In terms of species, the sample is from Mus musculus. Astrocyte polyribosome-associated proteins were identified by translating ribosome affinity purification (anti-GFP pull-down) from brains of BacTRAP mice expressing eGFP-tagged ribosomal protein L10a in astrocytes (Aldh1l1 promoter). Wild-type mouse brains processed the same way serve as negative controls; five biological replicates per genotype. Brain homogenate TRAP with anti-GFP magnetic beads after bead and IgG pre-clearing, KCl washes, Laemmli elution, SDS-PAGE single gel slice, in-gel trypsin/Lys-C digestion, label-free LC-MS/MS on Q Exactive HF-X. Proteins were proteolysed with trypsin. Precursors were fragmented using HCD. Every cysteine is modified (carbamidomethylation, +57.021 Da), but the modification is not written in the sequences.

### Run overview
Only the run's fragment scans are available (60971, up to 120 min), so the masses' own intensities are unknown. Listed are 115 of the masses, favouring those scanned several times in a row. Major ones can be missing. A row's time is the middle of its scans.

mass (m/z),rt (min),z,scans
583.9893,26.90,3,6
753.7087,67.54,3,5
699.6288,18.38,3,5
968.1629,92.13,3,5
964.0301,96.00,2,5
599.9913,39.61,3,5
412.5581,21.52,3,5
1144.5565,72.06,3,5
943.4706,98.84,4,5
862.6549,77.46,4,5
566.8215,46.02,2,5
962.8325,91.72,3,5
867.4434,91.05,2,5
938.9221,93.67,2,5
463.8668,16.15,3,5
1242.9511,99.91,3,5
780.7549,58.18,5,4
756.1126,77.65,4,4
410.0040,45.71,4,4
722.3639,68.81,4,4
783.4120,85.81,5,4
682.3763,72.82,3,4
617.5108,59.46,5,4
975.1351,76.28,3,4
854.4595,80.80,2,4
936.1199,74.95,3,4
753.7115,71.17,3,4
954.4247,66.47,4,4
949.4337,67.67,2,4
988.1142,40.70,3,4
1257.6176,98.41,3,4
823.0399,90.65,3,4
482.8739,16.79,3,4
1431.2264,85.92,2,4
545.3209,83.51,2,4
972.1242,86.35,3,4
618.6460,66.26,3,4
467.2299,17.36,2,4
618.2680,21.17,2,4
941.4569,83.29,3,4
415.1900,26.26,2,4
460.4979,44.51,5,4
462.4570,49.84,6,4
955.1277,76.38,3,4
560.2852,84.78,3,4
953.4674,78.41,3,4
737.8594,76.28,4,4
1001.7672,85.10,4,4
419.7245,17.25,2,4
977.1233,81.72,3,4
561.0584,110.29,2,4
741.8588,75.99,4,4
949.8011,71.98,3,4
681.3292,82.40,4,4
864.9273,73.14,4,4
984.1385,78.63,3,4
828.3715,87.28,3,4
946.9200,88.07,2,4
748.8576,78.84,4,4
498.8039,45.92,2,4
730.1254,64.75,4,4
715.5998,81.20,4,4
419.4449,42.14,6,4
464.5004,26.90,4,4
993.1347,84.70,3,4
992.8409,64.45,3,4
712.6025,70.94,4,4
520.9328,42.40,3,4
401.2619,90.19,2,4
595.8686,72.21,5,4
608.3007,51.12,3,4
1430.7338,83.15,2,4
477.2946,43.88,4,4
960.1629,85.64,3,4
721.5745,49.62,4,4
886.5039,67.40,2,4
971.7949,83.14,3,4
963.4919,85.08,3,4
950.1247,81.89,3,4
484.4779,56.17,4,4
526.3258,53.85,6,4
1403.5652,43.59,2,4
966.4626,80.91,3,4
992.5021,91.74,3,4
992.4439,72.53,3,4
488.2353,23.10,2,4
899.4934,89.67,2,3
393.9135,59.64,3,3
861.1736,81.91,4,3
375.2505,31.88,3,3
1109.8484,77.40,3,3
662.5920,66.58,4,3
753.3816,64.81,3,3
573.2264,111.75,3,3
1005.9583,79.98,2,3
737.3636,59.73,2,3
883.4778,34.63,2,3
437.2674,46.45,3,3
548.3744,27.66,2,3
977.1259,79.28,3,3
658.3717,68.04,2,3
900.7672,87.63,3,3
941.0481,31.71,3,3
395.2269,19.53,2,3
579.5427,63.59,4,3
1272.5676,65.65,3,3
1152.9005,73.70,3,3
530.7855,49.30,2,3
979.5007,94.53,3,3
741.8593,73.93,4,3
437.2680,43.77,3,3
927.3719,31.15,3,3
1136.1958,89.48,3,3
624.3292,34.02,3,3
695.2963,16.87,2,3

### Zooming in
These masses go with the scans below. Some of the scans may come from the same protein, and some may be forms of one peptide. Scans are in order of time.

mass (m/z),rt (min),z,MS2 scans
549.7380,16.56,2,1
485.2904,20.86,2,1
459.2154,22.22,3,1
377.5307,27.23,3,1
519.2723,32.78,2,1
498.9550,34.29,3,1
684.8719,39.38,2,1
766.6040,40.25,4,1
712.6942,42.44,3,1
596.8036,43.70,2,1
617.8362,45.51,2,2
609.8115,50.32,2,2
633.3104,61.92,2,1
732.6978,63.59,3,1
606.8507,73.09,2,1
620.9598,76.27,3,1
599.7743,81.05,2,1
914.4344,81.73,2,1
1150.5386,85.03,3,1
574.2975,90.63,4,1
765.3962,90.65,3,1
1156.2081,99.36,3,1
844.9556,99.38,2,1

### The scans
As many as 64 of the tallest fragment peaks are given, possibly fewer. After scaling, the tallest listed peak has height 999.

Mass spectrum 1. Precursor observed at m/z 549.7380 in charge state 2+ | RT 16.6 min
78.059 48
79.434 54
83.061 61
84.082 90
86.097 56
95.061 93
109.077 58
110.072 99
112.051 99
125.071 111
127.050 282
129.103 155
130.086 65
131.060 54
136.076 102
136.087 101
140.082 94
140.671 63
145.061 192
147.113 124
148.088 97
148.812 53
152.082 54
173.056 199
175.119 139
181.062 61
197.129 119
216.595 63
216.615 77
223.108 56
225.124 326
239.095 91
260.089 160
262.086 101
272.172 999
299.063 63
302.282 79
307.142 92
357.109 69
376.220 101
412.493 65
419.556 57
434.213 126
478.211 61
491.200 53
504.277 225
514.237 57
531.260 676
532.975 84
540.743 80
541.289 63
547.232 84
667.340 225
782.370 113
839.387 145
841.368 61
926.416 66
Candidate sequences:
- GDSGDYGATQK (prob. 0.99)
Matched peaks:
78.059 48 unassigned
79.434 54 unassigned
83.061 61 unassigned
84.082 90 imm(K-NH3)
86.097 56 unassigned
95.061 93 unassigned
109.077 58 unassigned
110.072 99 unassigned
112.051 99 unassigned
125.071 111 unassigned
127.050 282 unassigned
129.103 155 y1-H2O
130.086 65 y1-NH3
131.060 54 unassigned
136.076 102 imm(Y)
136.087 101 unassigned
140.082 94 unassigned
140.671 63 unassigned
145.061 192 a2
147.113 124 y1
148.088 97 unassigned
148.812 53 unassigned
152.082 54 unassigned
173.056 199 b2
175.119 139 unassigned
181.062 61 unassigned
197.129 119 unassigned
216.595 63 unassigned
216.615 77 unassigned
223.108 56 unassigned
225.124 326 unassigned
239.095 91 unassigned
260.089 160 b3
262.086 101 unassigned
272.172 999 unassigned
299.063 63 unassigned
302.282 79 unassigned
307.142 92 unassigned
357.109 69 unassigned
376.220 101 y3
412.493 65 unassigned
419.556 57 unassigned
434.213 126 unassigned
478.211 61 unassigned
491.200 53 unassigned
504.277 225 y5
514.237 57 unassigned
531.260 676 unassigned
532.975 84 unassigned
540.743 80 unassigned
541.289 63 unassigned
547.232 84 unassigned
667.340 225 y6
782.370 113 y7
839.387 145 y8
841.368 61 unassigned
926.416 66 y9

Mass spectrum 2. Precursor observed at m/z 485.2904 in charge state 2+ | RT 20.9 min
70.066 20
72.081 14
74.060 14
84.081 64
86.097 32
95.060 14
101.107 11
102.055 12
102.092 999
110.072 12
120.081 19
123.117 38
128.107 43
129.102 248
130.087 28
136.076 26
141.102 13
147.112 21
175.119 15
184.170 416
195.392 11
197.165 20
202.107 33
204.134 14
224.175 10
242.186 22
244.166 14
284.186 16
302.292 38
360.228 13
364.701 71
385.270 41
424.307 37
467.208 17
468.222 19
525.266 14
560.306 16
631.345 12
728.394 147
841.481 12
Candidate sequences:
- KLPAAEGVGK (prob. 0.99)
Matched peaks:
70.066 20 imm(P)
72.081 14 imm(V)
74.060 14 unassigned
84.081 64 imm(K-NH3)
86.097 32 imm(L/I)
95.060 14 unassigned
101.107 11 a1
102.055 12 imm(E)
102.092 999 unassigned
110.072 12 unassigned
120.081 19 unassigned
123.117 38 unassigned
128.107 43 unassigned
129.102 248 y1-H2O
130.087 28 y1-NH3
136.076 26 unassigned
141.102 13 unassigned
147.112 21 y1
175.119 15 unassigned
184.170 416 unassigned
195.392 11 unassigned
197.165 20 unassigned
202.107 33 unassigned
204.134 14 y2
224.175 10 b2-H2O
242.186 22 b2
244.166 14 unassigned
284.186 16 unassigned
302.292 38 unassigned
360.228 13 y4
364.701 71 y8 2+
385.270 41 unassigned
424.307 37 unassigned
467.208 17 unassigned
468.222 19 unassigned
525.266 14 unassigned
560.306 16 y6
631.345 12 y7
728.394 147 y8
841.481 12 y9

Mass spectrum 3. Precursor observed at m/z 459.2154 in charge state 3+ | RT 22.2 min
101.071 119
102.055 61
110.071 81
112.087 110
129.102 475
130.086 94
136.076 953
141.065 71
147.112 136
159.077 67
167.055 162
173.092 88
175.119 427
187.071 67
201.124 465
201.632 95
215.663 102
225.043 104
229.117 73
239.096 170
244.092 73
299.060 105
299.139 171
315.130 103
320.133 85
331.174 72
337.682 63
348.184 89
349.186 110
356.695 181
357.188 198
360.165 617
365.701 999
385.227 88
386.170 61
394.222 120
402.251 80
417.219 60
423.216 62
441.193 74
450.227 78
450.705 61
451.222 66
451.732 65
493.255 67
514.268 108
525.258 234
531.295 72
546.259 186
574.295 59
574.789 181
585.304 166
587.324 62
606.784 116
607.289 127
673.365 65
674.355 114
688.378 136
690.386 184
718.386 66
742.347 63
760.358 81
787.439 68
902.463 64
Candidate sequences:
- YYM[+15.9949]DLKENQR (prob. 0.99)
Matched peaks:
101.071 119 imm(Q)
102.055 61 imm(E)
110.071 81 unassigned
112.087 110 imm(R-NH3)
129.102 475 unassigned
130.086 94 unassigned
136.076 953 imm(Y)
141.065 71 unassigned
147.112 136 unassigned
159.077 67 unassigned
167.055 162 unassigned
173.092 88 unassigned
175.119 427 y1
187.071 67 unassigned
201.124 465 unassigned
201.632 95 unassigned
215.663 102 unassigned
225.043 104 unassigned
229.117 73 unassigned
239.096 170 unassigned
244.092 73 unassigned
299.060 105 unassigned
299.139 171 a2
315.130 103 unassigned
320.133 85 unassigned
331.174 72 unassigned
337.682 63 y5 2+
348.184 89 unassigned
349.186 110 unassigned
356.695 181 unassigned
357.188 198 unassigned
360.165 617 unassigned
365.701 999 unassigned
385.227 88 unassigned
386.170 61 unassigned
394.222 120 y6 2+
402.251 80 unassigned
417.219 60 y3
423.216 62 unassigned
441.193 74 unassigned
450.227 78 unassigned
450.705 61 unassigned
451.222 66 unassigned
451.732 65 y7 2+
493.255 67 y8-CH4SO 2+
514.268 108 unassigned
525.258 234 y8 2+
531.295 72 unassigned
546.259 186 y4
574.295 59 unassigned
574.789 181 y9-CH4SO 2+
585.304 166 unassigned
587.324 62 unassigned
606.784 116 y9 2+
607.289 127 y9 2+ iso1
673.365 65 unassigned
674.355 114 y5
688.378 136 unassigned
690.386 184 unassigned
718.386 66 unassigned
742.347 63 unassigned
760.358 81 unassigned
787.439 68 y6
902.463 64 y7

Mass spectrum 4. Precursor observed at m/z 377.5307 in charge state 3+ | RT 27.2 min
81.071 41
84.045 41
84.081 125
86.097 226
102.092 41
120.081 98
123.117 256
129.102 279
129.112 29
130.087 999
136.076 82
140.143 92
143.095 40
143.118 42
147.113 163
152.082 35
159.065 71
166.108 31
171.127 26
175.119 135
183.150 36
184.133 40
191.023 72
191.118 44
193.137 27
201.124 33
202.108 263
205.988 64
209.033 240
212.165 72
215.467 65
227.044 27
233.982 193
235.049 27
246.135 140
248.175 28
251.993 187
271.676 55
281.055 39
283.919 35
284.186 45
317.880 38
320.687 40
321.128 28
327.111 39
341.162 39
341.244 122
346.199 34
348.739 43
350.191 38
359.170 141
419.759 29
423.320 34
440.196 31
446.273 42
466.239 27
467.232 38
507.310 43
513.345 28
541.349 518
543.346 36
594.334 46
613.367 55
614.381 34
Candidate sequences:
- [+42.0106]-HM[+15.9949]LPSGFRK (prob. 0.75)
- [+42.0106]-H[+15.9949]MLPSGFRK (prob. 0.10)
Matched peaks under the best match:
81.071 41 unassigned
84.045 41 unassigned
84.081 125 imm(K-NH3)
86.097 226 imm(L/I)
102.092 41 unassigned
120.081 98 imm(F)
123.117 256 unassigned
129.102 279 y1-H2O
129.112 29 imm(R)
130.087 999 y1-NH3
136.076 82 unassigned
140.143 92 unassigned
143.095 40 unassigned
143.118 42 unassigned
147.113 163 y1
152.082 35 a1
159.065 71 unassigned
166.108 31 unassigned
171.127 26 unassigned
175.119 135 unassigned
183.150 36 unassigned
184.133 40 unassigned
191.023 72 unassigned
191.118 44 unassigned
193.137 27 unassigned
201.124 33 unassigned
202.108 263 unassigned
205.988 64 unassigned
209.033 240 unassigned
212.165 72 unassigned
215.467 65 unassigned
227.044 27 unassigned
233.982 193 unassigned
235.049 27 unassigned
246.135 140 unassigned
248.175 28 unassigned
251.993 187 unassigned
271.676 55 unassigned
281.055 39 unassigned
283.919 35 unassigned
284.186 45 unassigned
317.880 38 unassigned
320.687 40 unassigned
321.128 28 unassigned
327.111 39 b2
341.162 39 b6 2+
341.244 122 unassigned
346.199 34 y6 2+
348.739 43 unassigned
350.191 38 unassigned
359.170 141 unassigned
419.759 29 unassigned
423.320 34 unassigned
440.196 31 b3
446.273 42 unassigned
466.239 27 unassigned
467.232 38 unassigned
507.310 43 y4
513.345 28 unassigned
541.349 518 unassigned
543.346 36 unassigned
594.334 46 y5
613.367 55 unassigned
614.381 34 unassigned

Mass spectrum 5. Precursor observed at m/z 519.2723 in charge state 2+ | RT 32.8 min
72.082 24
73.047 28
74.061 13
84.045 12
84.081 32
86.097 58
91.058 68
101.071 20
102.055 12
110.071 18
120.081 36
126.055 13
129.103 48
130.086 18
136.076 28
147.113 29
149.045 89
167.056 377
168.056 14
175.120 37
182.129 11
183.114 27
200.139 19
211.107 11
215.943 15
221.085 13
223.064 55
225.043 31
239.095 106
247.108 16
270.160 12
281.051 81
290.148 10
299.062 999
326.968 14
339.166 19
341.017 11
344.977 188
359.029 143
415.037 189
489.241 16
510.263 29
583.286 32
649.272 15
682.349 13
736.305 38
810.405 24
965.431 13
Candidate sequences:
- QVQVSFSSR (prob. 0.90)
Matched peaks:
72.082 24 imm(V)
73.047 28 unassigned
74.061 13 unassigned
84.045 12 imm(Q-NH3)
84.081 32 unassigned
86.097 58 unassigned
91.058 68 unassigned
101.071 20 a1
102.055 12 unassigned
110.071 18 unassigned
120.081 36 imm(F)
126.055 13 unassigned
129.103 48 unassigned
130.086 18 unassigned
136.076 28 unassigned
147.113 29 unassigned
149.045 89 unassigned
167.056 377 unassigned
168.056 14 unassigned
175.120 37 y1
182.129 11 unassigned
183.114 27 unassigned
200.139 19 a2
211.107 11 b2-NH3
215.943 15 unassigned
221.085 13 unassigned
223.064 55 unassigned
225.043 31 unassigned
239.095 106 unassigned
247.108 16 unassigned
270.160 12 unassigned
281.051 81 unassigned
290.148 10 unassigned
299.062 999 unassigned
326.968 14 unassigned
339.166 19 b3-NH3
341.017 11 unassigned
344.977 188 unassigned
359.029 143 unassigned
415.037 189 unassigned
489.241 16 unassigned
510.263 29 precursor-H2O 2+
583.286 32 y5
649.272 15 unassigned
682.349 13 y6
736.305 38 unassigned
810.405 24 y7
965.431 13 unassigned

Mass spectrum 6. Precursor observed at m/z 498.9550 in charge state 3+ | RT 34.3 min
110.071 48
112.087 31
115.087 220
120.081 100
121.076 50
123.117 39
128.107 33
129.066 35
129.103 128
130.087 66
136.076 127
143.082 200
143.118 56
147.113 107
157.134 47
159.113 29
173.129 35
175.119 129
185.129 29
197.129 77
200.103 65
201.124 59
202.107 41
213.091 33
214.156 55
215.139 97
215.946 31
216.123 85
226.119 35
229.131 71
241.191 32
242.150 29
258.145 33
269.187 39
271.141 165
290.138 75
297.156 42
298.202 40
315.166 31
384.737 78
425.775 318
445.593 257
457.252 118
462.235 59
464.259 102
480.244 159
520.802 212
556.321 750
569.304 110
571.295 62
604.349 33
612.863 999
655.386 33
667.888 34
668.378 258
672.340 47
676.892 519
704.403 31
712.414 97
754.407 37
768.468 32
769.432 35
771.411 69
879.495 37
Candidate sequences:
- AAQLAIRVTNPNAR (prob. 0.99)
Matched peaks:
110.071 48 unassigned
112.087 31 imm(R-NH3)
115.087 220 a2
120.081 100 unassigned
121.076 50 unassigned
123.117 39 unassigned
128.107 33 unassigned
129.066 35 unassigned
129.103 128 unassigned
130.087 66 unassigned
136.076 127 unassigned
143.082 200 b2
143.118 56 unassigned
147.113 107 unassigned
157.134 47 int LA-CO
159.113 29 unassigned
173.129 35 int VT-CO
175.119 129 y1
185.129 29 int LA
197.129 77 unassigned
200.103 65 int AQ
201.124 59 int VT
202.107 41 unassigned
213.091 33 unassigned
214.156 55 int QL-CO
215.139 97 unassigned
215.946 31 unassigned
216.123 85 unassigned
226.119 35 unassigned
229.131 71 y4 2+
241.191 32 unassigned
242.150 29 int QL
258.145 33 unassigned
269.187 39 unassigned
271.141 165 b3
290.138 75 unassigned
297.156 42 int VTN-H2O
298.202 40 unassigned
315.166 31 int VTN
384.737 78 unassigned
425.775 318 unassigned
445.593 257 unassigned
457.252 118 y4
462.235 59 unassigned
464.259 102 y8 2+
480.244 159 unassigned
520.802 212 y9 2+
556.321 750 y10 2+
569.304 110 unassigned
571.295 62 y5
604.349 33 y11-NH3 2+
612.863 999 y11 2+
655.386 33 unassigned
667.888 34 y12-H2O 2+
668.378 258 y12-NH3 2+
672.340 47 y6
676.892 519 y12 2+
704.403 31 unassigned
712.414 97 y13 2+
754.407 37 unassigned
768.468 32 unassigned
769.432 35 unassigned
771.411 69 y7
879.495 37 unassigned

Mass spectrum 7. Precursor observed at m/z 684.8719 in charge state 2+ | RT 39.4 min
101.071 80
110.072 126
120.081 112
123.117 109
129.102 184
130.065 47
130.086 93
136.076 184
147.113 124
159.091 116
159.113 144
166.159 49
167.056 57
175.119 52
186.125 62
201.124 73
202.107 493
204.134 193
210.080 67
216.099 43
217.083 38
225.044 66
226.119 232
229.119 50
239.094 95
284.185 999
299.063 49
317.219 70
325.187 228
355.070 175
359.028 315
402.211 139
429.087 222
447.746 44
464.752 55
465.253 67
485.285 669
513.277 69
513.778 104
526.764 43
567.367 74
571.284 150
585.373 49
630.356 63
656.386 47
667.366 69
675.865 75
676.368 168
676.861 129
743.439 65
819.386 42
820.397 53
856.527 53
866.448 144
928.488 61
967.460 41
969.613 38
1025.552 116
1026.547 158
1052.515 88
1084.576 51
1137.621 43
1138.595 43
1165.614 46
Candidate sequences:
- QRPGQGLEWIGK (prob. 0.90)
Matched peaks:
101.071 80 a1
110.072 126 unassigned
120.081 112 unassigned
123.117 109 unassigned
129.102 184 y1-H2O
130.065 47 unassigned
130.086 93 y1-NH3
136.076 184 unassigned
147.113 124 y1
159.091 116 imm(W)
159.113 144 unassigned
166.159 49 unassigned
167.056 57 unassigned
175.119 52 unassigned
186.125 62 y2-H2O
201.124 73 unassigned
202.107 493 unassigned
204.134 193 y2
210.080 67 unassigned
216.099 43 unassigned
217.083 38 unassigned
225.044 66 unassigned
226.119 232 unassigned
229.119 50 unassigned
239.094 95 unassigned
284.185 999 unassigned
299.063 49 unassigned
317.219 70 y3
325.187 228 unassigned
355.070 175 unassigned
359.028 315 unassigned
402.211 139 unassigned
429.087 222 unassigned
447.746 44 unassigned
464.752 55 unassigned
465.253 67 unassigned
485.285 669 y4-H2O
513.277 69 unassigned
513.778 104 unassigned
526.764 43 b9 2+
567.367 74 unassigned
571.284 150 unassigned
585.373 49 unassigned
630.356 63 unassigned
656.386 47 unassigned
667.366 69 unassigned
675.865 75 precursor-H2O 2+
676.368 168 precursor-NH3 2+
676.861 129 unassigned
743.439 65 unassigned
819.386 42 unassigned
820.397 53 unassigned
856.527 53 unassigned
866.448 144 b8
928.488 61 unassigned
967.460 41 unassigned
969.613 38 unassigned
1025.552 116 unassigned
1026.547 158 unassigned
1052.515 88 b9
1084.576 51 y10
1137.621 43 a10
1138.595 43 unassigned
1165.614 46 b10

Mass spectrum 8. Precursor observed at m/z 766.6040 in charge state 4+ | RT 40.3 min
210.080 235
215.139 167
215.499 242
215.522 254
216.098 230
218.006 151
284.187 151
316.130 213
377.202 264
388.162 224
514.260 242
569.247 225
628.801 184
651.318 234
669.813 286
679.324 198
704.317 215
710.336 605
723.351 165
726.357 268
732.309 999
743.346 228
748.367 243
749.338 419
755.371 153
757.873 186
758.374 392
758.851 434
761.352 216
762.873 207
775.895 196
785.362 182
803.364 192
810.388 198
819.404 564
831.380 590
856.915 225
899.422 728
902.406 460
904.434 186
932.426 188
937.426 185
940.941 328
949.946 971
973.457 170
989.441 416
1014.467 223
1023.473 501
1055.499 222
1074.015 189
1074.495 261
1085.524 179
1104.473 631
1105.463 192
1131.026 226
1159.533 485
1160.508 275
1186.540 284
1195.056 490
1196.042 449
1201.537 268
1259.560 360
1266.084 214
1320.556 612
Candidate sequences:
- VDKSSSTVYM[+15.9949]QLSSLTSEDSAVYYCAR (prob. 0.90)
Matched peaks:
210.080 235 unassigned
215.139 167 unassigned
215.499 242 unassigned
215.522 254 unassigned
216.098 230 unassigned
218.006 151 unassigned
284.187 151 unassigned
316.130 213 unassigned
377.202 264 unassigned
388.162 224 unassigned
514.260 242 unassigned
569.247 225 y4
628.801 184 unassigned
651.318 234 unassigned
669.813 286 b12-NH3 2+
679.324 198 unassigned
704.317 215 unassigned
710.336 605 unassigned
723.351 165 unassigned
726.357 268 unassigned
732.309 999 y5
743.346 228 unassigned
748.367 243 unassigned
749.338 419 unassigned
755.371 153 unassigned
757.873 186 unassigned
758.374 392 unassigned
758.851 434 y13-H2O 2+
761.352 216 unassigned
762.873 207 unassigned
775.895 196 unassigned
785.362 182 unassigned
803.364 192 unassigned
810.388 198 unassigned
819.404 564 unassigned
831.380 590 y6
856.915 225 unassigned
899.422 728 unassigned
902.406 460 y7
904.434 186 unassigned
932.426 188 unassigned
937.426 185 unassigned
940.941 328 unassigned
949.946 971 unassigned
973.457 170 unassigned
989.441 416 y8
1014.467 223 unassigned
1023.473 501 unassigned
1055.499 222 unassigned
1074.015 189 unassigned
1074.495 261 unassigned
1085.524 179 unassigned
1104.473 631 y9
1105.463 192 unassigned
1131.026 226 unassigned
1159.533 485 unassigned
1160.508 275 unassigned
1186.540 284 unassigned
1195.056 490 unassigned
1196.042 449 unassigned
1201.537 268 unassigned
1259.560 360 unassigned
1266.084 214 unassigned
1320.556 612 y11

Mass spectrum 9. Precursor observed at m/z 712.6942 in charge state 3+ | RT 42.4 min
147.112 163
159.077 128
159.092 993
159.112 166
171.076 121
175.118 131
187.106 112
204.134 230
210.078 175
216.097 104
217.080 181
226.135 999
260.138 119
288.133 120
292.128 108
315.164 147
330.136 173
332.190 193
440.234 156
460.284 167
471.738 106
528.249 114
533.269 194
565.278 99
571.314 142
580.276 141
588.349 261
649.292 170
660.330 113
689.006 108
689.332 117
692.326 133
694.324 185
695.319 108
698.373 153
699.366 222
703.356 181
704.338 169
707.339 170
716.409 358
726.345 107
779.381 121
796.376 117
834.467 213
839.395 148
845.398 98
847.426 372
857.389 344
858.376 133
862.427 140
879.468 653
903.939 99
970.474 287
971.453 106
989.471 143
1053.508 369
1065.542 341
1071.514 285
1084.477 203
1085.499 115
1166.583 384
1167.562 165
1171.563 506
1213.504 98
Candidate sequences: none found

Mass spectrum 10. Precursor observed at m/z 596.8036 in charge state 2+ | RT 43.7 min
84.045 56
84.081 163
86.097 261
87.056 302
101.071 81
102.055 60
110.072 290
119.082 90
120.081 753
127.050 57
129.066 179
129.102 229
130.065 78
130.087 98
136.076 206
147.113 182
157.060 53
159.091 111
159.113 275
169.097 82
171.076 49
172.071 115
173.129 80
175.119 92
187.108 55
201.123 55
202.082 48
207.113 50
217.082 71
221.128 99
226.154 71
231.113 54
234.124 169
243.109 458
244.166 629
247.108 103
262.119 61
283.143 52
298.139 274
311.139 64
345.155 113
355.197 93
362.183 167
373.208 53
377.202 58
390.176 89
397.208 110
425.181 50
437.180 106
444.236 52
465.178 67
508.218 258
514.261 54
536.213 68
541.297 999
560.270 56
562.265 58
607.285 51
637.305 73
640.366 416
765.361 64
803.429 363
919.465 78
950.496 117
Candidate sequences:
- AGNFYVPAEPK (prob. 0.99)
Matched peaks:
84.045 56 imm(E-H2O)
84.081 163 imm(K-NH3)
86.097 261 unassigned
87.056 302 imm(N)
101.071 81 a2
102.055 60 imm(E)
110.072 290 unassigned
119.082 90 unassigned
120.081 753 imm(F)
127.050 57 unassigned
129.066 179 b2
129.102 229 y1-H2O
130.065 78 unassigned
130.087 98 y1-NH3
136.076 206 imm(Y)
147.113 182 y1
157.060 53 unassigned
159.091 111 unassigned
159.113 275 unassigned
169.097 82 int PA
171.076 49 unassigned
172.071 115 int GN
173.129 80 unassigned
175.119 92 unassigned
187.108 55 unassigned
201.123 55 unassigned
202.082 48 unassigned
207.113 50 unassigned
217.082 71 unassigned
221.128 99 unassigned
226.154 71 y2-H2O
231.113 54 unassigned
234.124 169 int NF-CO
243.109 458 b3
244.166 629 y2
247.108 103 unassigned
262.119 61 int NF
283.143 52 int FY-CO
298.139 274 int PAE
311.139 64 int FY
345.155 113 unassigned
355.197 93 y3-H2O
362.183 167 a4
373.208 53 y3
377.202 58 unassigned
390.176 89 b4
397.208 110 int VPAE
425.181 50 int NFY
437.180 106 unassigned
444.236 52 unassigned
465.178 67 unassigned
508.218 258 unassigned
514.261 54 unassigned
536.213 68 b5-NH3
541.297 999 y5
560.270 56 unassigned
562.265 58 unassigned
607.285 51 unassigned
637.305 73 unassigned
640.366 416 y6
765.361 64 unassigned
803.429 363 y7
919.465 78 unassigned
950.496 117 y8

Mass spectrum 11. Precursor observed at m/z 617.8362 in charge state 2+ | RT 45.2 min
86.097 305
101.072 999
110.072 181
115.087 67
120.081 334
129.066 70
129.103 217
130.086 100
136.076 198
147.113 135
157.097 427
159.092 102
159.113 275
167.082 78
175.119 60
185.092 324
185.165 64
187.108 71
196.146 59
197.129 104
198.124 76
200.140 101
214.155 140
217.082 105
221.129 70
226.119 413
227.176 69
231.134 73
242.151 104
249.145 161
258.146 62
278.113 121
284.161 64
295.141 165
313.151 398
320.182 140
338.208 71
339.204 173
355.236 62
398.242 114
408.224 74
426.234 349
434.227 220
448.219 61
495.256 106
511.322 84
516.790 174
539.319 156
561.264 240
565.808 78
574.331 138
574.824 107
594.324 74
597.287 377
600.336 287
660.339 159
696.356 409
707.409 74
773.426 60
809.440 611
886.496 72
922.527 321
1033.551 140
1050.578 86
Candidate sequences:
- SPQLLVYDAKT (prob. 0.99)
Matched peaks:
86.097 305 imm(L/I)
101.072 999 imm(Q)
110.072 181 unassigned
115.087 67 unassigned
120.081 334 unassigned
129.066 70 unassigned
129.103 217 unassigned
130.086 100 unassigned
136.076 198 imm(Y)
147.113 135 unassigned
157.097 427 a2
159.092 102 unassigned
159.113 275 unassigned
167.082 78 b2-H2O
175.119 60 unassigned
185.092 324 b2
185.165 64 unassigned
187.108 71 unassigned
196.146 59 unassigned
197.129 104 unassigned
198.124 76 int PQ-CO
200.140 101 int AK
214.155 140 int QL-CO
217.082 105 unassigned
221.129 70 unassigned
226.119 413 int PQ
227.176 69 int LL
231.134 73 y2-NH3
242.151 104 int QL
249.145 161 unassigned
258.146 62 unassigned
278.113 121 unassigned
284.161 64 unassigned
295.141 165 b3-H2O
313.151 398 b3
320.182 140 unassigned
338.208 71 unassigned
339.204 173 int PQL
355.236 62 int QLL
398.242 114 a4
408.224 74 b4-H2O
426.234 349 b4
434.227 220 y4
448.219 61 unassigned
495.256 106 unassigned
511.322 84 a5
516.790 174 y9-H2O 2+
539.319 156 b5
561.264 240 unassigned
565.808 78 y10-NH3 2+
574.331 138 unassigned
574.824 107 unassigned
594.324 74 unassigned
597.287 377 y5
600.336 287 unassigned
660.339 159 unassigned
696.356 409 y6
707.409 74 unassigned
773.426 60 unassigned
809.440 611 y7
886.496 72 unassigned
922.527 321 y8
1033.551 140 y9-NH3
1050.578 86 y9

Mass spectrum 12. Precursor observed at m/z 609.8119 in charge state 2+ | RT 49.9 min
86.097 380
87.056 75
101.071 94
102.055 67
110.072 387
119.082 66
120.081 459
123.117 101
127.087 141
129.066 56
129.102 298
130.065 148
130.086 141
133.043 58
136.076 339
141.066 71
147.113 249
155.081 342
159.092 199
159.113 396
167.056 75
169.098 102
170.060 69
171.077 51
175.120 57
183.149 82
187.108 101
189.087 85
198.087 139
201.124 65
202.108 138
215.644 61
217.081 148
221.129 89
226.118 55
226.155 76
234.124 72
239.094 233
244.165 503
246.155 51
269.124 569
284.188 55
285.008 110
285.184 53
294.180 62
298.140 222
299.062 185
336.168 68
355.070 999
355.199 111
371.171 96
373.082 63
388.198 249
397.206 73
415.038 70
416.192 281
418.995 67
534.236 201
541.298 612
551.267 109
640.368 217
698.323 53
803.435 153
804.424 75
Relative to scan 10, the neutral mass is about 26.02 Da heavier. Shared peaks include scan 10's y1, y2, y5, y6 and y7. Shifted by that mass: scan 10's b2 to 155.08, b3 to 269.12, b4 to 416.19.
Candidate sequences:
- [+26.0157]-AGNFYVPAEPK (prob. 0.85)
Matched peaks:
86.097 380 unassigned
87.056 75 imm(N)
101.071 94 unassigned
102.055 67 imm(E)
110.072 387 unassigned
119.082 66 unassigned
120.081 459 imm(F)
123.117 101 unassigned
127.087 141 a2
129.066 56 unassigned
129.102 298 y1-H2O
130.065 148 unassigned
130.086 141 y1-NH3
133.043 58 unassigned
136.076 339 imm(Y)
141.066 71 unassigned
147.113 249 y1
155.081 342 b2
159.092 199 unassigned
159.113 396 unassigned
167.056 75 unassigned
169.098 102 unassigned
170.060 69 unassigned
171.077 51 unassigned
175.120 57 unassigned
183.149 82 unassigned
187.108 101 unassigned
189.087 85 unassigned
198.087 139 unassigned
201.124 65 unassigned
202.108 138 unassigned
215.644 61 unassigned
217.081 148 unassigned
221.129 89 unassigned
226.118 55 unassigned
226.155 76 y2-H2O
234.124 72 unassigned
239.094 233 unassigned
244.165 503 y2
246.155 51 unassigned
269.124 569 b3
284.188 55 unassigned
285.008 110 unassigned
285.184 53 unassigned
294.180 62 unassigned
298.140 222 int PAE
299.062 185 unassigned
336.168 68 unassigned
355.070 999 unassigned
355.199 111 y3-H2O
371.171 96 unassigned
373.082 63 unassigned
388.198 249 a4
397.206 73 int VPAE
415.038 70 unassigned
416.192 281 b4
418.995 67 unassigned
534.236 201 unassigned
541.298 612 y5
551.267 109 unassigned
640.368 217 y6
698.323 53 unassigned
803.435 153 y7
804.424 75 unassigned

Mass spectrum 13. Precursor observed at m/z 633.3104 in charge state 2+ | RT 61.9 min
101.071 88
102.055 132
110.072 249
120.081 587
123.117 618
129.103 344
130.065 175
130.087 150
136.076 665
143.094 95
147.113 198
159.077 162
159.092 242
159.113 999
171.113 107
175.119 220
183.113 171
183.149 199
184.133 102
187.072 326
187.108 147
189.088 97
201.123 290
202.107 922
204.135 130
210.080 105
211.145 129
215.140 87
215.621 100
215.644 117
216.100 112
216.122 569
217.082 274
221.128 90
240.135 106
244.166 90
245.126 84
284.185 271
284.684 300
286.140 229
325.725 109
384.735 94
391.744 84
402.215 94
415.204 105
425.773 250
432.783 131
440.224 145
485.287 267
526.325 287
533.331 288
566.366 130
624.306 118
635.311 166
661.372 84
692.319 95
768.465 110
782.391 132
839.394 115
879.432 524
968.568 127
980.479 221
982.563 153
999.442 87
Candidate sequences: none found

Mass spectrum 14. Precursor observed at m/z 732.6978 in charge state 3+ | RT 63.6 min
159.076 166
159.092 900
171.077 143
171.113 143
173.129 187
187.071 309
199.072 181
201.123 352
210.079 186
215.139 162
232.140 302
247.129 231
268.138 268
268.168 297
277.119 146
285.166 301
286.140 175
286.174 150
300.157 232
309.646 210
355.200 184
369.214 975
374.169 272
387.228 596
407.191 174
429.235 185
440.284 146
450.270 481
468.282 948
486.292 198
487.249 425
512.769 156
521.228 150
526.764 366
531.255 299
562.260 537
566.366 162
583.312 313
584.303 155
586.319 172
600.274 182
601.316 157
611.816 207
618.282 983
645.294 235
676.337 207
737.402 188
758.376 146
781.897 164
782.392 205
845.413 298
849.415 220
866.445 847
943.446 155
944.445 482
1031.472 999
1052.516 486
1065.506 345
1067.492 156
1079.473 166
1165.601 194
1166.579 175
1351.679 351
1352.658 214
Candidate sequences: no peptide assigned

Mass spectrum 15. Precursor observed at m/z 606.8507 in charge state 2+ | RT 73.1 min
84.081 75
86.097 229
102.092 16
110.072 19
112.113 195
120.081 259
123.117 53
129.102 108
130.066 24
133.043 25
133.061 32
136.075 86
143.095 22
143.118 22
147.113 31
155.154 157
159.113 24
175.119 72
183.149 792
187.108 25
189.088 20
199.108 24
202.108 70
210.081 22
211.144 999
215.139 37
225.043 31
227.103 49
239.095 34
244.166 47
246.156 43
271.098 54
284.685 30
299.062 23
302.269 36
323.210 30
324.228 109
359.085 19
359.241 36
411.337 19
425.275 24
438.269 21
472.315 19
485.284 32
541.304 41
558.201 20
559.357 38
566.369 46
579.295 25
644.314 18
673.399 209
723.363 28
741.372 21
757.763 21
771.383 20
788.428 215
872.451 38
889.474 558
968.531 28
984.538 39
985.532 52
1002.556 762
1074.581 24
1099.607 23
Candidate sequences:
- [+26.0157]-IALTDNSLIAR (prob. 0.55)
Matched peaks:
84.081 75 unassigned
86.097 229 imm(L/I)
102.092 16 unassigned
110.072 19 unassigned
112.113 195 a1
120.081 259 unassigned
123.117 53 unassigned
129.102 108 unassigned
130.066 24 unassigned
133.043 25 unassigned
133.061 32 unassigned
136.075 86 unassigned
143.095 22 unassigned
143.118 22 unassigned
147.113 31 unassigned
155.154 157 unassigned
159.113 24 unassigned
175.119 72 y1
183.149 792 a2
187.108 25 unassigned
189.088 20 unassigned
199.108 24 unassigned
202.108 70 unassigned
210.081 22 unassigned
211.144 999 b2
215.139 37 int LT
225.043 31 unassigned
227.103 49 unassigned
239.095 34 unassigned
244.166 47 unassigned
246.156 43 y2
271.098 54 unassigned
284.685 30 unassigned
299.062 23 unassigned
302.269 36 unassigned
323.210 30 unassigned
324.228 109 b3
359.085 19 unassigned
359.241 36 y3
411.337 19 unassigned
425.275 24 b4
438.269 21 unassigned
472.315 19 unassigned
485.284 32 unassigned
541.304 41 unassigned
558.201 20 unassigned
559.357 38 y5
566.369 46 unassigned
579.295 25 unassigned
644.314 18 unassigned
673.399 209 y6
723.363 28 b7-H2O
741.372 21 b7
757.763 21 unassigned
771.383 20 unassigned
788.428 215 y7
872.451 38 y8-NH3
889.474 558 y8
968.531 28 unassigned
984.538 39 y9-H2O
985.532 52 y9-NH3
1002.556 762 y9
1074.581 24 unassigned
1099.607 23 unassigned

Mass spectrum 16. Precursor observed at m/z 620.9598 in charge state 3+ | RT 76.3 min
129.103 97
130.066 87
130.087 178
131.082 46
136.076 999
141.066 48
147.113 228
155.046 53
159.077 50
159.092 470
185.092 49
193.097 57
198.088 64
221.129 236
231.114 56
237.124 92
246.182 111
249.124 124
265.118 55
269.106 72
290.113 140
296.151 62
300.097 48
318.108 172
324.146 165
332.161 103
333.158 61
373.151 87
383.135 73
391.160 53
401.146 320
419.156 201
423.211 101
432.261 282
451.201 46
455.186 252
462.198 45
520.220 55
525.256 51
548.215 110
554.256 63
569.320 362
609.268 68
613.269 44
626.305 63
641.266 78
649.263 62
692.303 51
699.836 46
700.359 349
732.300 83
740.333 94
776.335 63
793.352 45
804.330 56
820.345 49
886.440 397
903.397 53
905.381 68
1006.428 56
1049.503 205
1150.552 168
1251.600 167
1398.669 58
Candidate sequences:
- ASGYTFPSYWMHWVK at M+1 (prob. 0.90)
Matched peaks:
129.103 97 y1-H2O
130.066 87 unassigned
130.087 178 y1-NH3
131.082 46 a2
136.076 999 imm(Y)
141.066 48 b2-H2O
147.113 228 y1
155.046 53 unassigned
159.077 50 b2
159.092 470 imm(W)
185.092 49 int PS
193.097 57 unassigned
198.088 64 b3-H2O
221.129 236 int TF-CO
231.114 56 int TF-H2O
237.124 92 int YT-CO
246.182 111 y2
249.124 124 int TF
265.118 55 int YT
269.106 72 int MH
290.113 140 unassigned
296.151 62 int HW-CO
300.097 48 unassigned
318.108 172 unassigned
324.146 165 int HW
332.161 103 int FPS
333.158 61 unassigned
373.151 87 unassigned
383.135 73 unassigned
391.160 53 unassigned
401.146 320 unassigned
419.156 201 unassigned
423.211 101 int HWV
432.261 282 y3
451.201 46 unassigned
455.186 252 int WMH
462.198 45 b5-H2O
520.220 55 unassigned
525.256 51 y7 2+
548.215 110 unassigned
554.256 63 int MHWV
569.320 362 y4
609.268 68 b6-H2O
613.269 44 unassigned
626.305 63 unassigned
641.266 78 int WMHW
649.263 62 unassigned
692.303 51 unassigned
699.836 46 unassigned
700.359 349 y5
732.300 83 unassigned
740.333 94 unassigned
776.335 63 unassigned
793.352 45 b8-H2O
804.330 56 unassigned
820.345 49 unassigned
886.440 397 y6
903.397 53 unassigned
905.381 68 unassigned
1006.428 56 unassigned
1049.503 205 y7
1150.552 168 unassigned
1251.600 167 unassigned
1398.669 58 unassigned

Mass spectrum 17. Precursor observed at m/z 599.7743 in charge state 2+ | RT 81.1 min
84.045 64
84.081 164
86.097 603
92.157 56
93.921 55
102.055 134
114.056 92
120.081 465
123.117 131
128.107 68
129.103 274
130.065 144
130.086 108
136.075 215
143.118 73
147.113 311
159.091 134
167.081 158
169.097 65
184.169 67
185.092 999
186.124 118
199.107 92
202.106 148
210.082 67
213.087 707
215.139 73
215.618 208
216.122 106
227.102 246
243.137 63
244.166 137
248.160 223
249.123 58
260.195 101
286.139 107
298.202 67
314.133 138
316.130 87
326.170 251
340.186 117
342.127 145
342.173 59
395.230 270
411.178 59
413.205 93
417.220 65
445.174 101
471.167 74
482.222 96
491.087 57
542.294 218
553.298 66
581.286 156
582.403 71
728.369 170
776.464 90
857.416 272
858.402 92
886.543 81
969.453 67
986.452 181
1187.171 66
Candidate sequences:
- [+26.0157]-DAEEWFFTK (prob. 0.85)
Matched peaks:
84.045 64 imm(E-H2O)
84.081 164 imm(K-NH3)
86.097 603 unassigned
92.157 56 unassigned
93.921 55 unassigned
102.055 134 imm(E)
114.056 92 a1
120.081 465 imm(F)
123.117 131 unassigned
128.107 68 unassigned
129.103 274 y1-H2O
130.065 144 unassigned
130.086 108 y1-NH3
136.075 215 unassigned
143.118 73 unassigned
147.113 311 y1
159.091 134 imm(W)
167.081 158 unassigned
169.097 65 unassigned
184.169 67 unassigned
185.092 999 a2
186.124 118 unassigned
199.107 92 unassigned
202.106 148 unassigned
210.082 67 unassigned
213.087 707 b2
215.139 73 unassigned
215.618 208 unassigned
216.122 106 unassigned
227.102 246 unassigned
243.137 63 unassigned
244.166 137 unassigned
248.160 223 y2
249.123 58 int FT
260.195 101 unassigned
286.139 107 unassigned
298.202 67 unassigned
314.133 138 a3
316.130 87 int EW
326.170 251 unassigned
340.186 117 unassigned
342.127 145 b3
342.173 59 unassigned
395.230 270 y3
411.178 59 unassigned
413.205 93 unassigned
417.220 65 unassigned
445.174 101 unassigned
471.167 74 b4
482.222 96 unassigned
491.087 57 unassigned
542.294 218 y4
553.298 66 unassigned
581.286 156 unassigned
582.403 71 unassigned
728.369 170 y5
776.464 90 unassigned
857.416 272 y6
858.402 92 unassigned
886.543 81 unassigned
969.453 67 y7-NH3
986.452 181 y7
1187.171 66 unassigned

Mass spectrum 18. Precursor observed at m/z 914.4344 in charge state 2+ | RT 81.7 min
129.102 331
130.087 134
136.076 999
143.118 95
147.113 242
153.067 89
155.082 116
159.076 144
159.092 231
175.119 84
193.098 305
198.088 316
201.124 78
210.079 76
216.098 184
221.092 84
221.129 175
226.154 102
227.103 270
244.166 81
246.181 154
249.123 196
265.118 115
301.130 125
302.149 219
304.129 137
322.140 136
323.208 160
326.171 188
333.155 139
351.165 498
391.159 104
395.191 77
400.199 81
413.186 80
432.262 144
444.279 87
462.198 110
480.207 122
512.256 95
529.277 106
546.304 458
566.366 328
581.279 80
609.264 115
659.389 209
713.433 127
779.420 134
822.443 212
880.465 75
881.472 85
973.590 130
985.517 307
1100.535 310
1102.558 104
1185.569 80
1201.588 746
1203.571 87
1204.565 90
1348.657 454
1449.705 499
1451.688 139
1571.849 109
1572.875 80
Candidate sequences:
- ASGYTFTDYYINWVK (prob. 0.99)
Matched peaks:
129.102 331 y1-H2O
130.087 134 y1-NH3
136.076 999 imm(Y)
143.118 95 unassigned
147.113 242 y1
153.067 89 unassigned
155.082 116 unassigned
159.076 144 b2
159.092 231 imm(W)
175.119 84 unassigned
193.098 305 int GY-CO
198.088 316 b3-H2O
201.124 78 unassigned
210.079 76 unassigned
216.098 184 b3
221.092 84 int GY
221.129 175 int TF-CO
226.154 102 unassigned
227.103 270 unassigned
244.166 81 unassigned
246.181 154 y2
249.123 196 int TF
265.118 115 int YT
301.130 125 int NW
302.149 219 unassigned
304.129 137 int GYT-H2O
322.140 136 int GYT
323.208 160 unassigned
326.171 188 unassigned
333.155 139 unassigned
351.165 498 unassigned
391.159 104 unassigned
395.191 77 unassigned
400.199 81 int NWV
413.186 80 unassigned
432.262 144 y3
444.279 87 unassigned
462.198 110 b5-H2O
480.207 122 b5
512.256 95 unassigned
529.277 106 y4-NH3
546.304 458 y4
566.366 328 unassigned
581.279 80 unassigned
609.264 115 b6-H2O
659.389 209 y5
713.433 127 unassigned
779.420 134 unassigned
822.443 212 y6
880.465 75 unassigned
881.472 85 unassigned
973.590 130 unassigned
985.517 307 y7
1100.535 310 y8
1102.558 104 unassigned
1185.569 80 unassigned
1201.588 746 y9
1203.571 87 unassigned
1204.565 90 unassigned
1348.657 454 y10
1449.705 499 y11
1451.688 139 unassigned
1571.849 109 unassigned
1572.875 80 unassigned

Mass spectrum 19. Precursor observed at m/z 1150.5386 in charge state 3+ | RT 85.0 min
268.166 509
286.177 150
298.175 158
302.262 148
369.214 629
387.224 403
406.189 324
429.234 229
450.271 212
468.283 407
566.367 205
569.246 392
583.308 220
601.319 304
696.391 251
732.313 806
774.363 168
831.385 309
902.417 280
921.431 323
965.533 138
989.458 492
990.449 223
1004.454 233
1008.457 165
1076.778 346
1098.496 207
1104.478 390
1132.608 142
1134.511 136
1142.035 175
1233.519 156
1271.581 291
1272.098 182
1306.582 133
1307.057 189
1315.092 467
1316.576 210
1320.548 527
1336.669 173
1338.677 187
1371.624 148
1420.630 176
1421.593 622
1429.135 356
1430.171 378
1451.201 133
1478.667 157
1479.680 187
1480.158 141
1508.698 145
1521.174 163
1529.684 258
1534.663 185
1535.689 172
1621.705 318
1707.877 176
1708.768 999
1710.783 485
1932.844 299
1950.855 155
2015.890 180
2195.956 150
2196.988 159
Relative to scan 8, the neutral mass is about 386.21 Da heavier. Recurring here: that scan's y4, y5, y6, y7, y8, y9 and y11.
Candidate sequences:
- ATLTVDKSSSTVYM[+15.9949]QLSSLTSEDSAVYYCAR (prob. 0.95)
Matched peaks:
268.166 509 b3-H2O
286.177 150 b3
298.175 158 unassigned
302.262 148 unassigned
369.214 629 b4-H2O
387.224 403 b4
406.189 324 y3
429.234 229 int LTVD
450.271 212 unassigned
468.283 407 b5-H2O
566.367 205 unassigned
569.246 392 y4
583.308 220 b6-H2O
601.319 304 b6
696.391 251 unassigned
732.313 806 y5
774.363 168 unassigned
831.385 309 y6
902.417 280 y7
921.431 323 unassigned
965.533 138 unassigned
989.458 492 y8
990.449 223 unassigned
1004.454 233 unassigned
1008.457 165 unassigned
1076.778 346 unassigned
1098.496 207 unassigned
1104.478 390 y9
1132.608 142 unassigned
1134.511 136 unassigned
1142.035 175 unassigned
1233.519 156 y10
1271.581 291 unassigned
1272.098 182 unassigned
1306.582 133 unassigned
1307.057 189 unassigned
1315.092 467 unassigned
1316.576 210 unassigned
1320.548 527 y11
1336.669 173 b13-NH3
1338.677 187 unassigned
1371.624 148 unassigned
1420.630 176 unassigned
1421.593 622 y12
1429.135 356 unassigned
1430.171 378 unassigned
1451.201 133 unassigned
1478.667 157 unassigned
1479.680 187 unassigned
1480.158 141 unassigned
1508.698 145 unassigned
1521.174 163 unassigned
1529.684 258 unassigned
1534.663 185 y13
1535.689 172 unassigned
1621.705 318 y14
1707.877 176 unassigned
1708.768 999 y15
1710.783 485 unassigned
1932.844 299 y17-NH3
1950.855 155 unassigned
2015.890 180 unassigned
2195.956 150 unassigned
2196.988 159 unassigned

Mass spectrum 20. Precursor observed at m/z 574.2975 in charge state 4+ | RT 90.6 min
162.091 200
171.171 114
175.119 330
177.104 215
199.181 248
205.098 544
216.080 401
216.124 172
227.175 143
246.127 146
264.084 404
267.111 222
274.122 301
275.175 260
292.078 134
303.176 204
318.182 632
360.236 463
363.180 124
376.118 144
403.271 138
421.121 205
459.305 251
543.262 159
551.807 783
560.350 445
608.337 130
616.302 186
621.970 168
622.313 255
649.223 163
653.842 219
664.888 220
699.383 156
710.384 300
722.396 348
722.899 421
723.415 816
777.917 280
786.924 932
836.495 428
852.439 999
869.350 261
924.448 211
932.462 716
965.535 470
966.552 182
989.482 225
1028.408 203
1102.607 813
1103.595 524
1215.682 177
Candidate sequences:
- FGIICMEDLIHEIYTVGKR (prob. 0.99)
Matched peaks:
162.091 200 unassigned
171.171 114 unassigned
175.119 330 y1
177.104 215 a2
199.181 248 int II-CO
205.098 544 b2
216.080 401 unassigned
216.124 172 unassigned
227.175 143 int II
246.127 146 int IC-CO
264.084 404 int CM-CO
267.111 222 int HE
274.122 301 int IC
275.175 260 unassigned
292.078 134 int CM
303.176 204 unassigned
318.182 632 b3
360.236 463 y3
363.180 124 unassigned
376.118 144 int MED
403.271 138 unassigned
421.121 205 int CME
459.305 251 y4
543.262 159 unassigned
551.807 783 y9 2+
560.350 445 y5
608.337 130 y10 2+
616.302 186 unassigned
621.970 168 y15 3+
622.313 255 unassigned
649.223 163 unassigned
653.842 219 unassigned
664.888 220 y11 2+
699.383 156 unassigned
710.384 300 unassigned
722.396 348 y12 2+
722.899 421 y12 2+ iso1
723.415 816 y6
777.917 280 y13-H2O 2+
786.924 932 y13 2+
836.495 428 y7
852.439 999 y14 2+
869.350 261 unassigned
924.448 211 unassigned
932.462 716 y15 2+
965.535 470 y8
966.552 182 unassigned
989.482 225 unassigned
1028.408 203 unassigned
1102.607 813 y9
1103.595 524 unassigned
1215.682 177 y10

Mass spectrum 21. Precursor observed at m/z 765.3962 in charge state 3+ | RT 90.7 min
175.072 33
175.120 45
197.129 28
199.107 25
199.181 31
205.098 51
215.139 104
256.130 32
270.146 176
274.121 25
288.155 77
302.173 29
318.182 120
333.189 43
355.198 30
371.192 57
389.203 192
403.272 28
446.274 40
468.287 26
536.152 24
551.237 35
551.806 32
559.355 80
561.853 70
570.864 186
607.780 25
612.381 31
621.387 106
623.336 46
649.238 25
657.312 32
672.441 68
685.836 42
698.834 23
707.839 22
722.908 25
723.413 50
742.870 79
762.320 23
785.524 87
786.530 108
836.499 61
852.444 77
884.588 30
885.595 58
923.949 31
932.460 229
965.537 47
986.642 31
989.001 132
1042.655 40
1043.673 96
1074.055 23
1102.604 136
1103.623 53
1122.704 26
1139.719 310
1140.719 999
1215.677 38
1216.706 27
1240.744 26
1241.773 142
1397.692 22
Same neutral mass as scan 20, in a different charge state and at about the same time. Shared peaks include that scan's y6, y7, y8, y9, y9 2+, y10, y14 2+ and y15 2+.
Candidate sequences:
- FGIICMEDLIHEIYTVGKR (prob. 0.99)
Matched peaks:
175.072 33 unassigned
175.120 45 y1
197.129 28 unassigned
199.107 25 unassigned
199.181 31 unassigned
205.098 51 b2
215.139 104 unassigned
256.130 32 unassigned
270.146 176 unassigned
274.121 25 unassigned
288.155 77 unassigned
302.173 29 unassigned
318.182 120 b3
333.189 43 unassigned
355.198 30 unassigned
371.192 57 unassigned
389.203 192 unassigned
403.272 28 unassigned
446.274 40 unassigned
468.287 26 unassigned
536.152 24 int CMED
551.237 35 unassigned
551.806 32 y9 2+
559.355 80 unassigned
561.853 70 unassigned
570.864 186 unassigned
607.780 25 unassigned
612.381 31 unassigned
621.387 106 unassigned
623.336 46 unassigned
649.238 25 unassigned
657.312 32 unassigned
672.441 68 unassigned
685.836 42 unassigned
698.834 23 unassigned
707.839 22 unassigned
722.908 25 unassigned
723.413 50 y6
742.870 79 unassigned
762.320 23 unassigned
785.524 87 unassigned
786.530 108 unassigned
836.499 61 y7
852.444 77 y14 2+
884.588 30 unassigned
885.595 58 unassigned
923.949 31 y15-NH3 2+
932.460 229 y15 2+
965.537 47 y8
986.642 31 unassigned
989.001 132 y16 2+
1042.655 40 unassigned
1043.673 96 unassigned
1074.055 23 y18 2+
1102.604 136 y9
1103.623 53 unassigned
1122.704 26 unassigned
1139.719 310 unassigned
1140.719 999 unassigned
1215.677 38 y10
1216.706 27 unassigned
1240.744 26 unassigned
1241.773 142 unassigned
1397.692 22 unassigned

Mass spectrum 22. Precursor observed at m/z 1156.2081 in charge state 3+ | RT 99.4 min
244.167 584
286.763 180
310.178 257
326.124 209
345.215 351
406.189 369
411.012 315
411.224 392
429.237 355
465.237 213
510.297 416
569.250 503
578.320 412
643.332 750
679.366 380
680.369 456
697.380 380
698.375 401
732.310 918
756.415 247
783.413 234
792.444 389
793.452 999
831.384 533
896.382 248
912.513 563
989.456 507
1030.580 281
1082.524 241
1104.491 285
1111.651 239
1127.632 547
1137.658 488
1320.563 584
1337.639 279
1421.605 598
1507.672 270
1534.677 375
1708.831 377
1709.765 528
Candidate sequences:
- ATLTADKSSSTAYM[+15.9949]ELRSLTSEDSAVYYCAR at M+3 (prob. 0.90)
Matched peaks:
244.167 584 unassigned
286.763 180 unassigned
310.178 257 unassigned
326.124 209 unassigned
345.215 351 unassigned
406.189 369 y3
411.012 315 unassigned
411.224 392 unassigned
429.237 355 unassigned
465.237 213 unassigned
510.297 416 unassigned
569.250 503 y4
578.320 412 unassigned
643.332 750 unassigned
679.366 380 unassigned
680.369 456 unassigned
697.380 380 unassigned
698.375 401 unassigned
732.310 918 y5
756.415 247 unassigned
783.413 234 unassigned
792.444 389 unassigned
793.452 999 unassigned
831.384 533 y6
896.382 248 unassigned
912.513 563 unassigned
989.456 507 y8
1030.580 281 unassigned
1082.524 241 unassigned
1104.491 285 y9
1111.651 239 unassigned
1127.632 547 unassigned
1137.658 488 unassigned
1320.563 584 y11
1337.639 279 unassigned
1421.605 598 y12
1507.672 270 unassigned
1534.677 375 y13
1708.831 377 unassigned
1709.765 528 unassigned

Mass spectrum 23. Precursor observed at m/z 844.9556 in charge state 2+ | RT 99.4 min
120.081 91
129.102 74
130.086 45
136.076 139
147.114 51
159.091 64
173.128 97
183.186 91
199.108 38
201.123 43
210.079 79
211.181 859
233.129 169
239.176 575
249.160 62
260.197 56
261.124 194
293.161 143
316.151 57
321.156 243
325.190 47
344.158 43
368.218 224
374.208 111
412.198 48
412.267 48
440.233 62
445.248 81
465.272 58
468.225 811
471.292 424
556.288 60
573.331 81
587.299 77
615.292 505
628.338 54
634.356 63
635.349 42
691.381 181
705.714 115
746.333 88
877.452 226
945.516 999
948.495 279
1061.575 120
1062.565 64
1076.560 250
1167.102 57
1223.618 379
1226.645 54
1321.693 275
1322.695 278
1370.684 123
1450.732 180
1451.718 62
Candidate sequences:
- [+26.0157]-IVEPYIAWGYPNLK (prob. 0.85)
Matched peaks:
120.081 91 unassigned
129.102 74 y1-H2O
130.086 45 y1-NH3
136.076 139 imm(Y)
147.114 51 y1
159.091 64 imm(W)
173.128 97 unassigned
183.186 91 unassigned
199.108 38 unassigned
201.123 43 unassigned
210.079 79 unassigned
211.181 859 a2
233.129 169 unassigned
239.176 575 b2
249.160 62 unassigned
260.197 56 y2
261.124 194 unassigned
293.161 143 unassigned
316.151 57 unassigned
321.156 243 unassigned
325.190 47 int PNL
344.158 43 unassigned
368.218 224 b3
374.208 111 int PYI
412.198 48 unassigned
412.267 48 unassigned
440.233 62 unassigned
445.248 81 int PYIA
465.272 58 b4
468.225 811 unassigned
471.292 424 y4
556.288 60 unassigned
573.331 81 unassigned
587.299 77 unassigned
615.292 505 unassigned
628.338 54 b5
634.356 63 y5
635.349 42 unassigned
691.381 181 y6
705.714 115 unassigned
746.333 88 unassigned
877.452 226 y7
945.516 999 unassigned
948.495 279 y8
1061.575 120 y9
1062.565 64 unassigned
1076.560 250 unassigned
1167.102 57 unassigned
1223.618 379 unassigned
1226.645 54 unassigned
1321.693 275 y11
1322.695 278 y11 iso1
1370.684 123 unassigned
1450.732 180 y12
1451.718 62 unassigned

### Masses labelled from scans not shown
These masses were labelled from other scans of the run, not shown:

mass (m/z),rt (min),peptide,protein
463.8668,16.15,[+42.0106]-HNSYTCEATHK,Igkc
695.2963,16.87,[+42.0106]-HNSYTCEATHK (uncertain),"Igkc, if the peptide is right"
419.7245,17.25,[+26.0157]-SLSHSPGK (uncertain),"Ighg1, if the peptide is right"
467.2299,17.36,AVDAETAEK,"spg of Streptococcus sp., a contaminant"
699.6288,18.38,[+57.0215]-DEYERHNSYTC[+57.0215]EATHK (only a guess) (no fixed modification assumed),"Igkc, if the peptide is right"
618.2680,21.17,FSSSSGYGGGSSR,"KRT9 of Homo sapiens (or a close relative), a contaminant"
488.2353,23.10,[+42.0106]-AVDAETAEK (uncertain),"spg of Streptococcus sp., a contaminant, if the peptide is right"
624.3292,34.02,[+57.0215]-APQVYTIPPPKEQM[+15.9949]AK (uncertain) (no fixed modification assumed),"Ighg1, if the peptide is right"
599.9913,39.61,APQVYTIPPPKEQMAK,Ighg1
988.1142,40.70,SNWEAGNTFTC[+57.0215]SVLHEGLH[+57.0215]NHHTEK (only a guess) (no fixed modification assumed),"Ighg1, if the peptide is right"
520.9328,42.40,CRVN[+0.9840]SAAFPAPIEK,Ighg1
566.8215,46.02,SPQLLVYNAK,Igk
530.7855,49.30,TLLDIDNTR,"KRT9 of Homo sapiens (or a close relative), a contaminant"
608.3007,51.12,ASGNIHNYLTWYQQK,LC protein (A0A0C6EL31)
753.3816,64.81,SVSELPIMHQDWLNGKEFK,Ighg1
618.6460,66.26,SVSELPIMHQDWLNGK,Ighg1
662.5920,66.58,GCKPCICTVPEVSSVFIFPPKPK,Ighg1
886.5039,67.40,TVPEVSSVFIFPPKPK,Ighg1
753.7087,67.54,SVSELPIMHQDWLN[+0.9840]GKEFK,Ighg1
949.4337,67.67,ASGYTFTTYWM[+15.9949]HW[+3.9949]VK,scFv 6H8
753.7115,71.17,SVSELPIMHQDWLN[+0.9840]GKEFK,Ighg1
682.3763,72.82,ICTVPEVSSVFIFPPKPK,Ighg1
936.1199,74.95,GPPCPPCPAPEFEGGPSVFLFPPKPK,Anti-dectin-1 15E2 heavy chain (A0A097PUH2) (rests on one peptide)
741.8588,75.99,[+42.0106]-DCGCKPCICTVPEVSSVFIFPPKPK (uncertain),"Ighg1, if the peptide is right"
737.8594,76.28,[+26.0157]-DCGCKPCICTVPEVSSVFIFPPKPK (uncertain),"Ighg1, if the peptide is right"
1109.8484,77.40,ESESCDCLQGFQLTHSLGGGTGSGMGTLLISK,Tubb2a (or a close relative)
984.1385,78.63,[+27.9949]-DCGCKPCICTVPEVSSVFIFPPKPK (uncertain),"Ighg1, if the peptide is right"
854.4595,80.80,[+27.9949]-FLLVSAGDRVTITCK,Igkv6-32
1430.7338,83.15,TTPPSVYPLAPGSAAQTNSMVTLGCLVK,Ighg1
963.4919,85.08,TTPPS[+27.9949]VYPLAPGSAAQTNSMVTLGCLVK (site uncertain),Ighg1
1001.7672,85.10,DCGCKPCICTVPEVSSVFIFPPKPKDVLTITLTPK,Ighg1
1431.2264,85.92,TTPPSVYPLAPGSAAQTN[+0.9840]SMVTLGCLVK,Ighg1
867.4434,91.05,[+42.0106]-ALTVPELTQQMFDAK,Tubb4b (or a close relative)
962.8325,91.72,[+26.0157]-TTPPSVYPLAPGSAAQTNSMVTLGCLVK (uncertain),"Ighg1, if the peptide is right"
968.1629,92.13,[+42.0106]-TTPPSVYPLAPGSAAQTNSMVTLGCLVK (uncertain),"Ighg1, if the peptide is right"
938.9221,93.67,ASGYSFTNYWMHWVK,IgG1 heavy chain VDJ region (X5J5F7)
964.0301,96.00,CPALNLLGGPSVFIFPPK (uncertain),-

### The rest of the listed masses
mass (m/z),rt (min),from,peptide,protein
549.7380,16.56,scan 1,GDSGDYGATQK,C1qb
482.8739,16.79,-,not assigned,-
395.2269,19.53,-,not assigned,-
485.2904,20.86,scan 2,KLPAAEGVGK,Wdr7
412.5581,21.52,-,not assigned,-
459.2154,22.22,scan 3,YYM[+15.9949]DLKENQR,Pura
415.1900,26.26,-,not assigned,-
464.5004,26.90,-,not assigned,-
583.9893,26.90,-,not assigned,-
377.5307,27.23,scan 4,[+42.0106]-HM[+15.9949]LPSGFRK (site uncertain),Rpl32
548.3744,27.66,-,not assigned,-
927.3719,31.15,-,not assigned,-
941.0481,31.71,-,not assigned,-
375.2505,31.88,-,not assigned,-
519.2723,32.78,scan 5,QVQVSFSSR,Dmxl2
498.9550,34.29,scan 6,AAQLAIRVTNPNAR,Rpl32
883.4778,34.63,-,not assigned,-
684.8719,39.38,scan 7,QRPGQGLEWIGK,Ig-like domain-containing protein (Q9D8L4)
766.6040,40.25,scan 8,VDKSSSTVYM[+15.9949]QLSSLTSEDSAVYYCAR,B cell antigen receptor (A2N1N0)
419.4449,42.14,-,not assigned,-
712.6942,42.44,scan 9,not assigned,-
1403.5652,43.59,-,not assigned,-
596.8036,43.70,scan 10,AGNFYVPAEPK,Rpl7
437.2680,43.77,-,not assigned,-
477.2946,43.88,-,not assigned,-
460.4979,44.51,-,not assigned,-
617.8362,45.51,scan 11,SPQLLVYDAKT,Ig kappa chain V-V region MOPC 149 (P01636)
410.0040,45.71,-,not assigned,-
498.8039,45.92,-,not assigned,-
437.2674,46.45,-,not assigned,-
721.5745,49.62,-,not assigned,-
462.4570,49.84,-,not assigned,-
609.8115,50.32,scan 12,[+26.0157]-AGNFYVPAEPK,Rpl7
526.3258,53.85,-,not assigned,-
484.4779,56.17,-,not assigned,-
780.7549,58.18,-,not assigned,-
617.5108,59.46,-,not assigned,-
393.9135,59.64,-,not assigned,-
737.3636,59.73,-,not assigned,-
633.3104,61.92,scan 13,not assigned,-
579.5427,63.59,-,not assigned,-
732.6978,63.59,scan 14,not assigned,-
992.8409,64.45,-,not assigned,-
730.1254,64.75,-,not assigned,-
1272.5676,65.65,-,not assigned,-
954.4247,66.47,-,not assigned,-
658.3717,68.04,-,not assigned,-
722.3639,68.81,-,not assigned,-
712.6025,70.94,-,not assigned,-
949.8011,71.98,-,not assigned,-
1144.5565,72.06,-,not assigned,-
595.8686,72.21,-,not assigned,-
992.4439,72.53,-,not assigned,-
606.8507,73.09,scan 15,[+26.0157]-IALTDNSLIAR (uncertain),"Rpl7, if the peptide is right"
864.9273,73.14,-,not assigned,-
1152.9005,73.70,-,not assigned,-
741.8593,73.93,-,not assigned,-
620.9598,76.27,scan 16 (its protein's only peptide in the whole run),ASGYTFPSYWMHWVK at M+1,IgM heavy chain VDJ region (X5J523) (rests on one peptide)
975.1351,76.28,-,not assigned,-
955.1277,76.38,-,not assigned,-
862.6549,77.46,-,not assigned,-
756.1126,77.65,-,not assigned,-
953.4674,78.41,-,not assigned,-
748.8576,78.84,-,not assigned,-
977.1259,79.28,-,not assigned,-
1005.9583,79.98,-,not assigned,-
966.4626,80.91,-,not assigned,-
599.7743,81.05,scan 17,[+26.0157]-DAEEWFFTK,"KRT14 of Homo sapiens (or a close relative), a contaminant"
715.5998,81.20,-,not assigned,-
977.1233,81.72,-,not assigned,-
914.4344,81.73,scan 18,ASGYTFTDYYINWVK,Ig-like domain-containing protein (Q9D8L4)
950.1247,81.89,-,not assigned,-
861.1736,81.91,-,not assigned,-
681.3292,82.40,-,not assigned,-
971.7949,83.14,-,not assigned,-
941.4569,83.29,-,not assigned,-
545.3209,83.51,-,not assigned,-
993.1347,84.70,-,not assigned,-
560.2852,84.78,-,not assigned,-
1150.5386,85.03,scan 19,ATLTVDKSSSTVYM[+15.9949]QLSSLTSEDSAVYYCAR,B cell antigen receptor (A2N1N0)
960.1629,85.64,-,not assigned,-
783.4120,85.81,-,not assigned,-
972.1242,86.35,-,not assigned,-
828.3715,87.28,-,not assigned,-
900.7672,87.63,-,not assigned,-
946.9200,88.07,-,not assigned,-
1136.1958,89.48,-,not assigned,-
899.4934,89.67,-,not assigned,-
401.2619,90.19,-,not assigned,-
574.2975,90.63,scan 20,FGIICMEDLIHEIYTVGKR,Rpl7
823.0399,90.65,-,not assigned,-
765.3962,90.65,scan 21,FGIICMEDLIHEIYTVGKR,Rpl7
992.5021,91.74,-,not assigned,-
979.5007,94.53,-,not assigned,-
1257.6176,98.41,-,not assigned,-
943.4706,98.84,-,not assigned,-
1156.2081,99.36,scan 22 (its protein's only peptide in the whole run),ATLTADKSSSTAYM[+15.9949]ELRSLTSEDSAVYYCAR at M+3,IgM heavy chain VDJ region (X5J5C8) (rests on one peptide)
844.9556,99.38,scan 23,[+26.0157]-IVEPYIAWGYPNLK,Rpl7
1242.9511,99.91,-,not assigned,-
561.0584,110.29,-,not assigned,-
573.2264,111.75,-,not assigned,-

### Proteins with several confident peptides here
- Scans 4 and 6: 2 peptides of Large ribosomal subunit protein eL32 (Rpl32, P62911). These scans cover residues 68-76 and 115-128 of its 135 residues.
- Scans 7 and 18: 2 peptides of Ig-like domain-containing protein (Q9D8L4). These scans cover residues 43-69 of its 473 residues.
- Scans 8 and 19: 2 peptides of B cell antigen receptor (A2N1N0). These scans cover residues 87-117 of its 150 residues.
- Scans 10, 12, 20, 21 and 23: 3 peptides of Large ribosomal subunit protein uL30 (Rpl7, P14148). These scans cover residues 100-110, 157-170 and 204-222 of its 270 residues. Scan 15 may belong here too.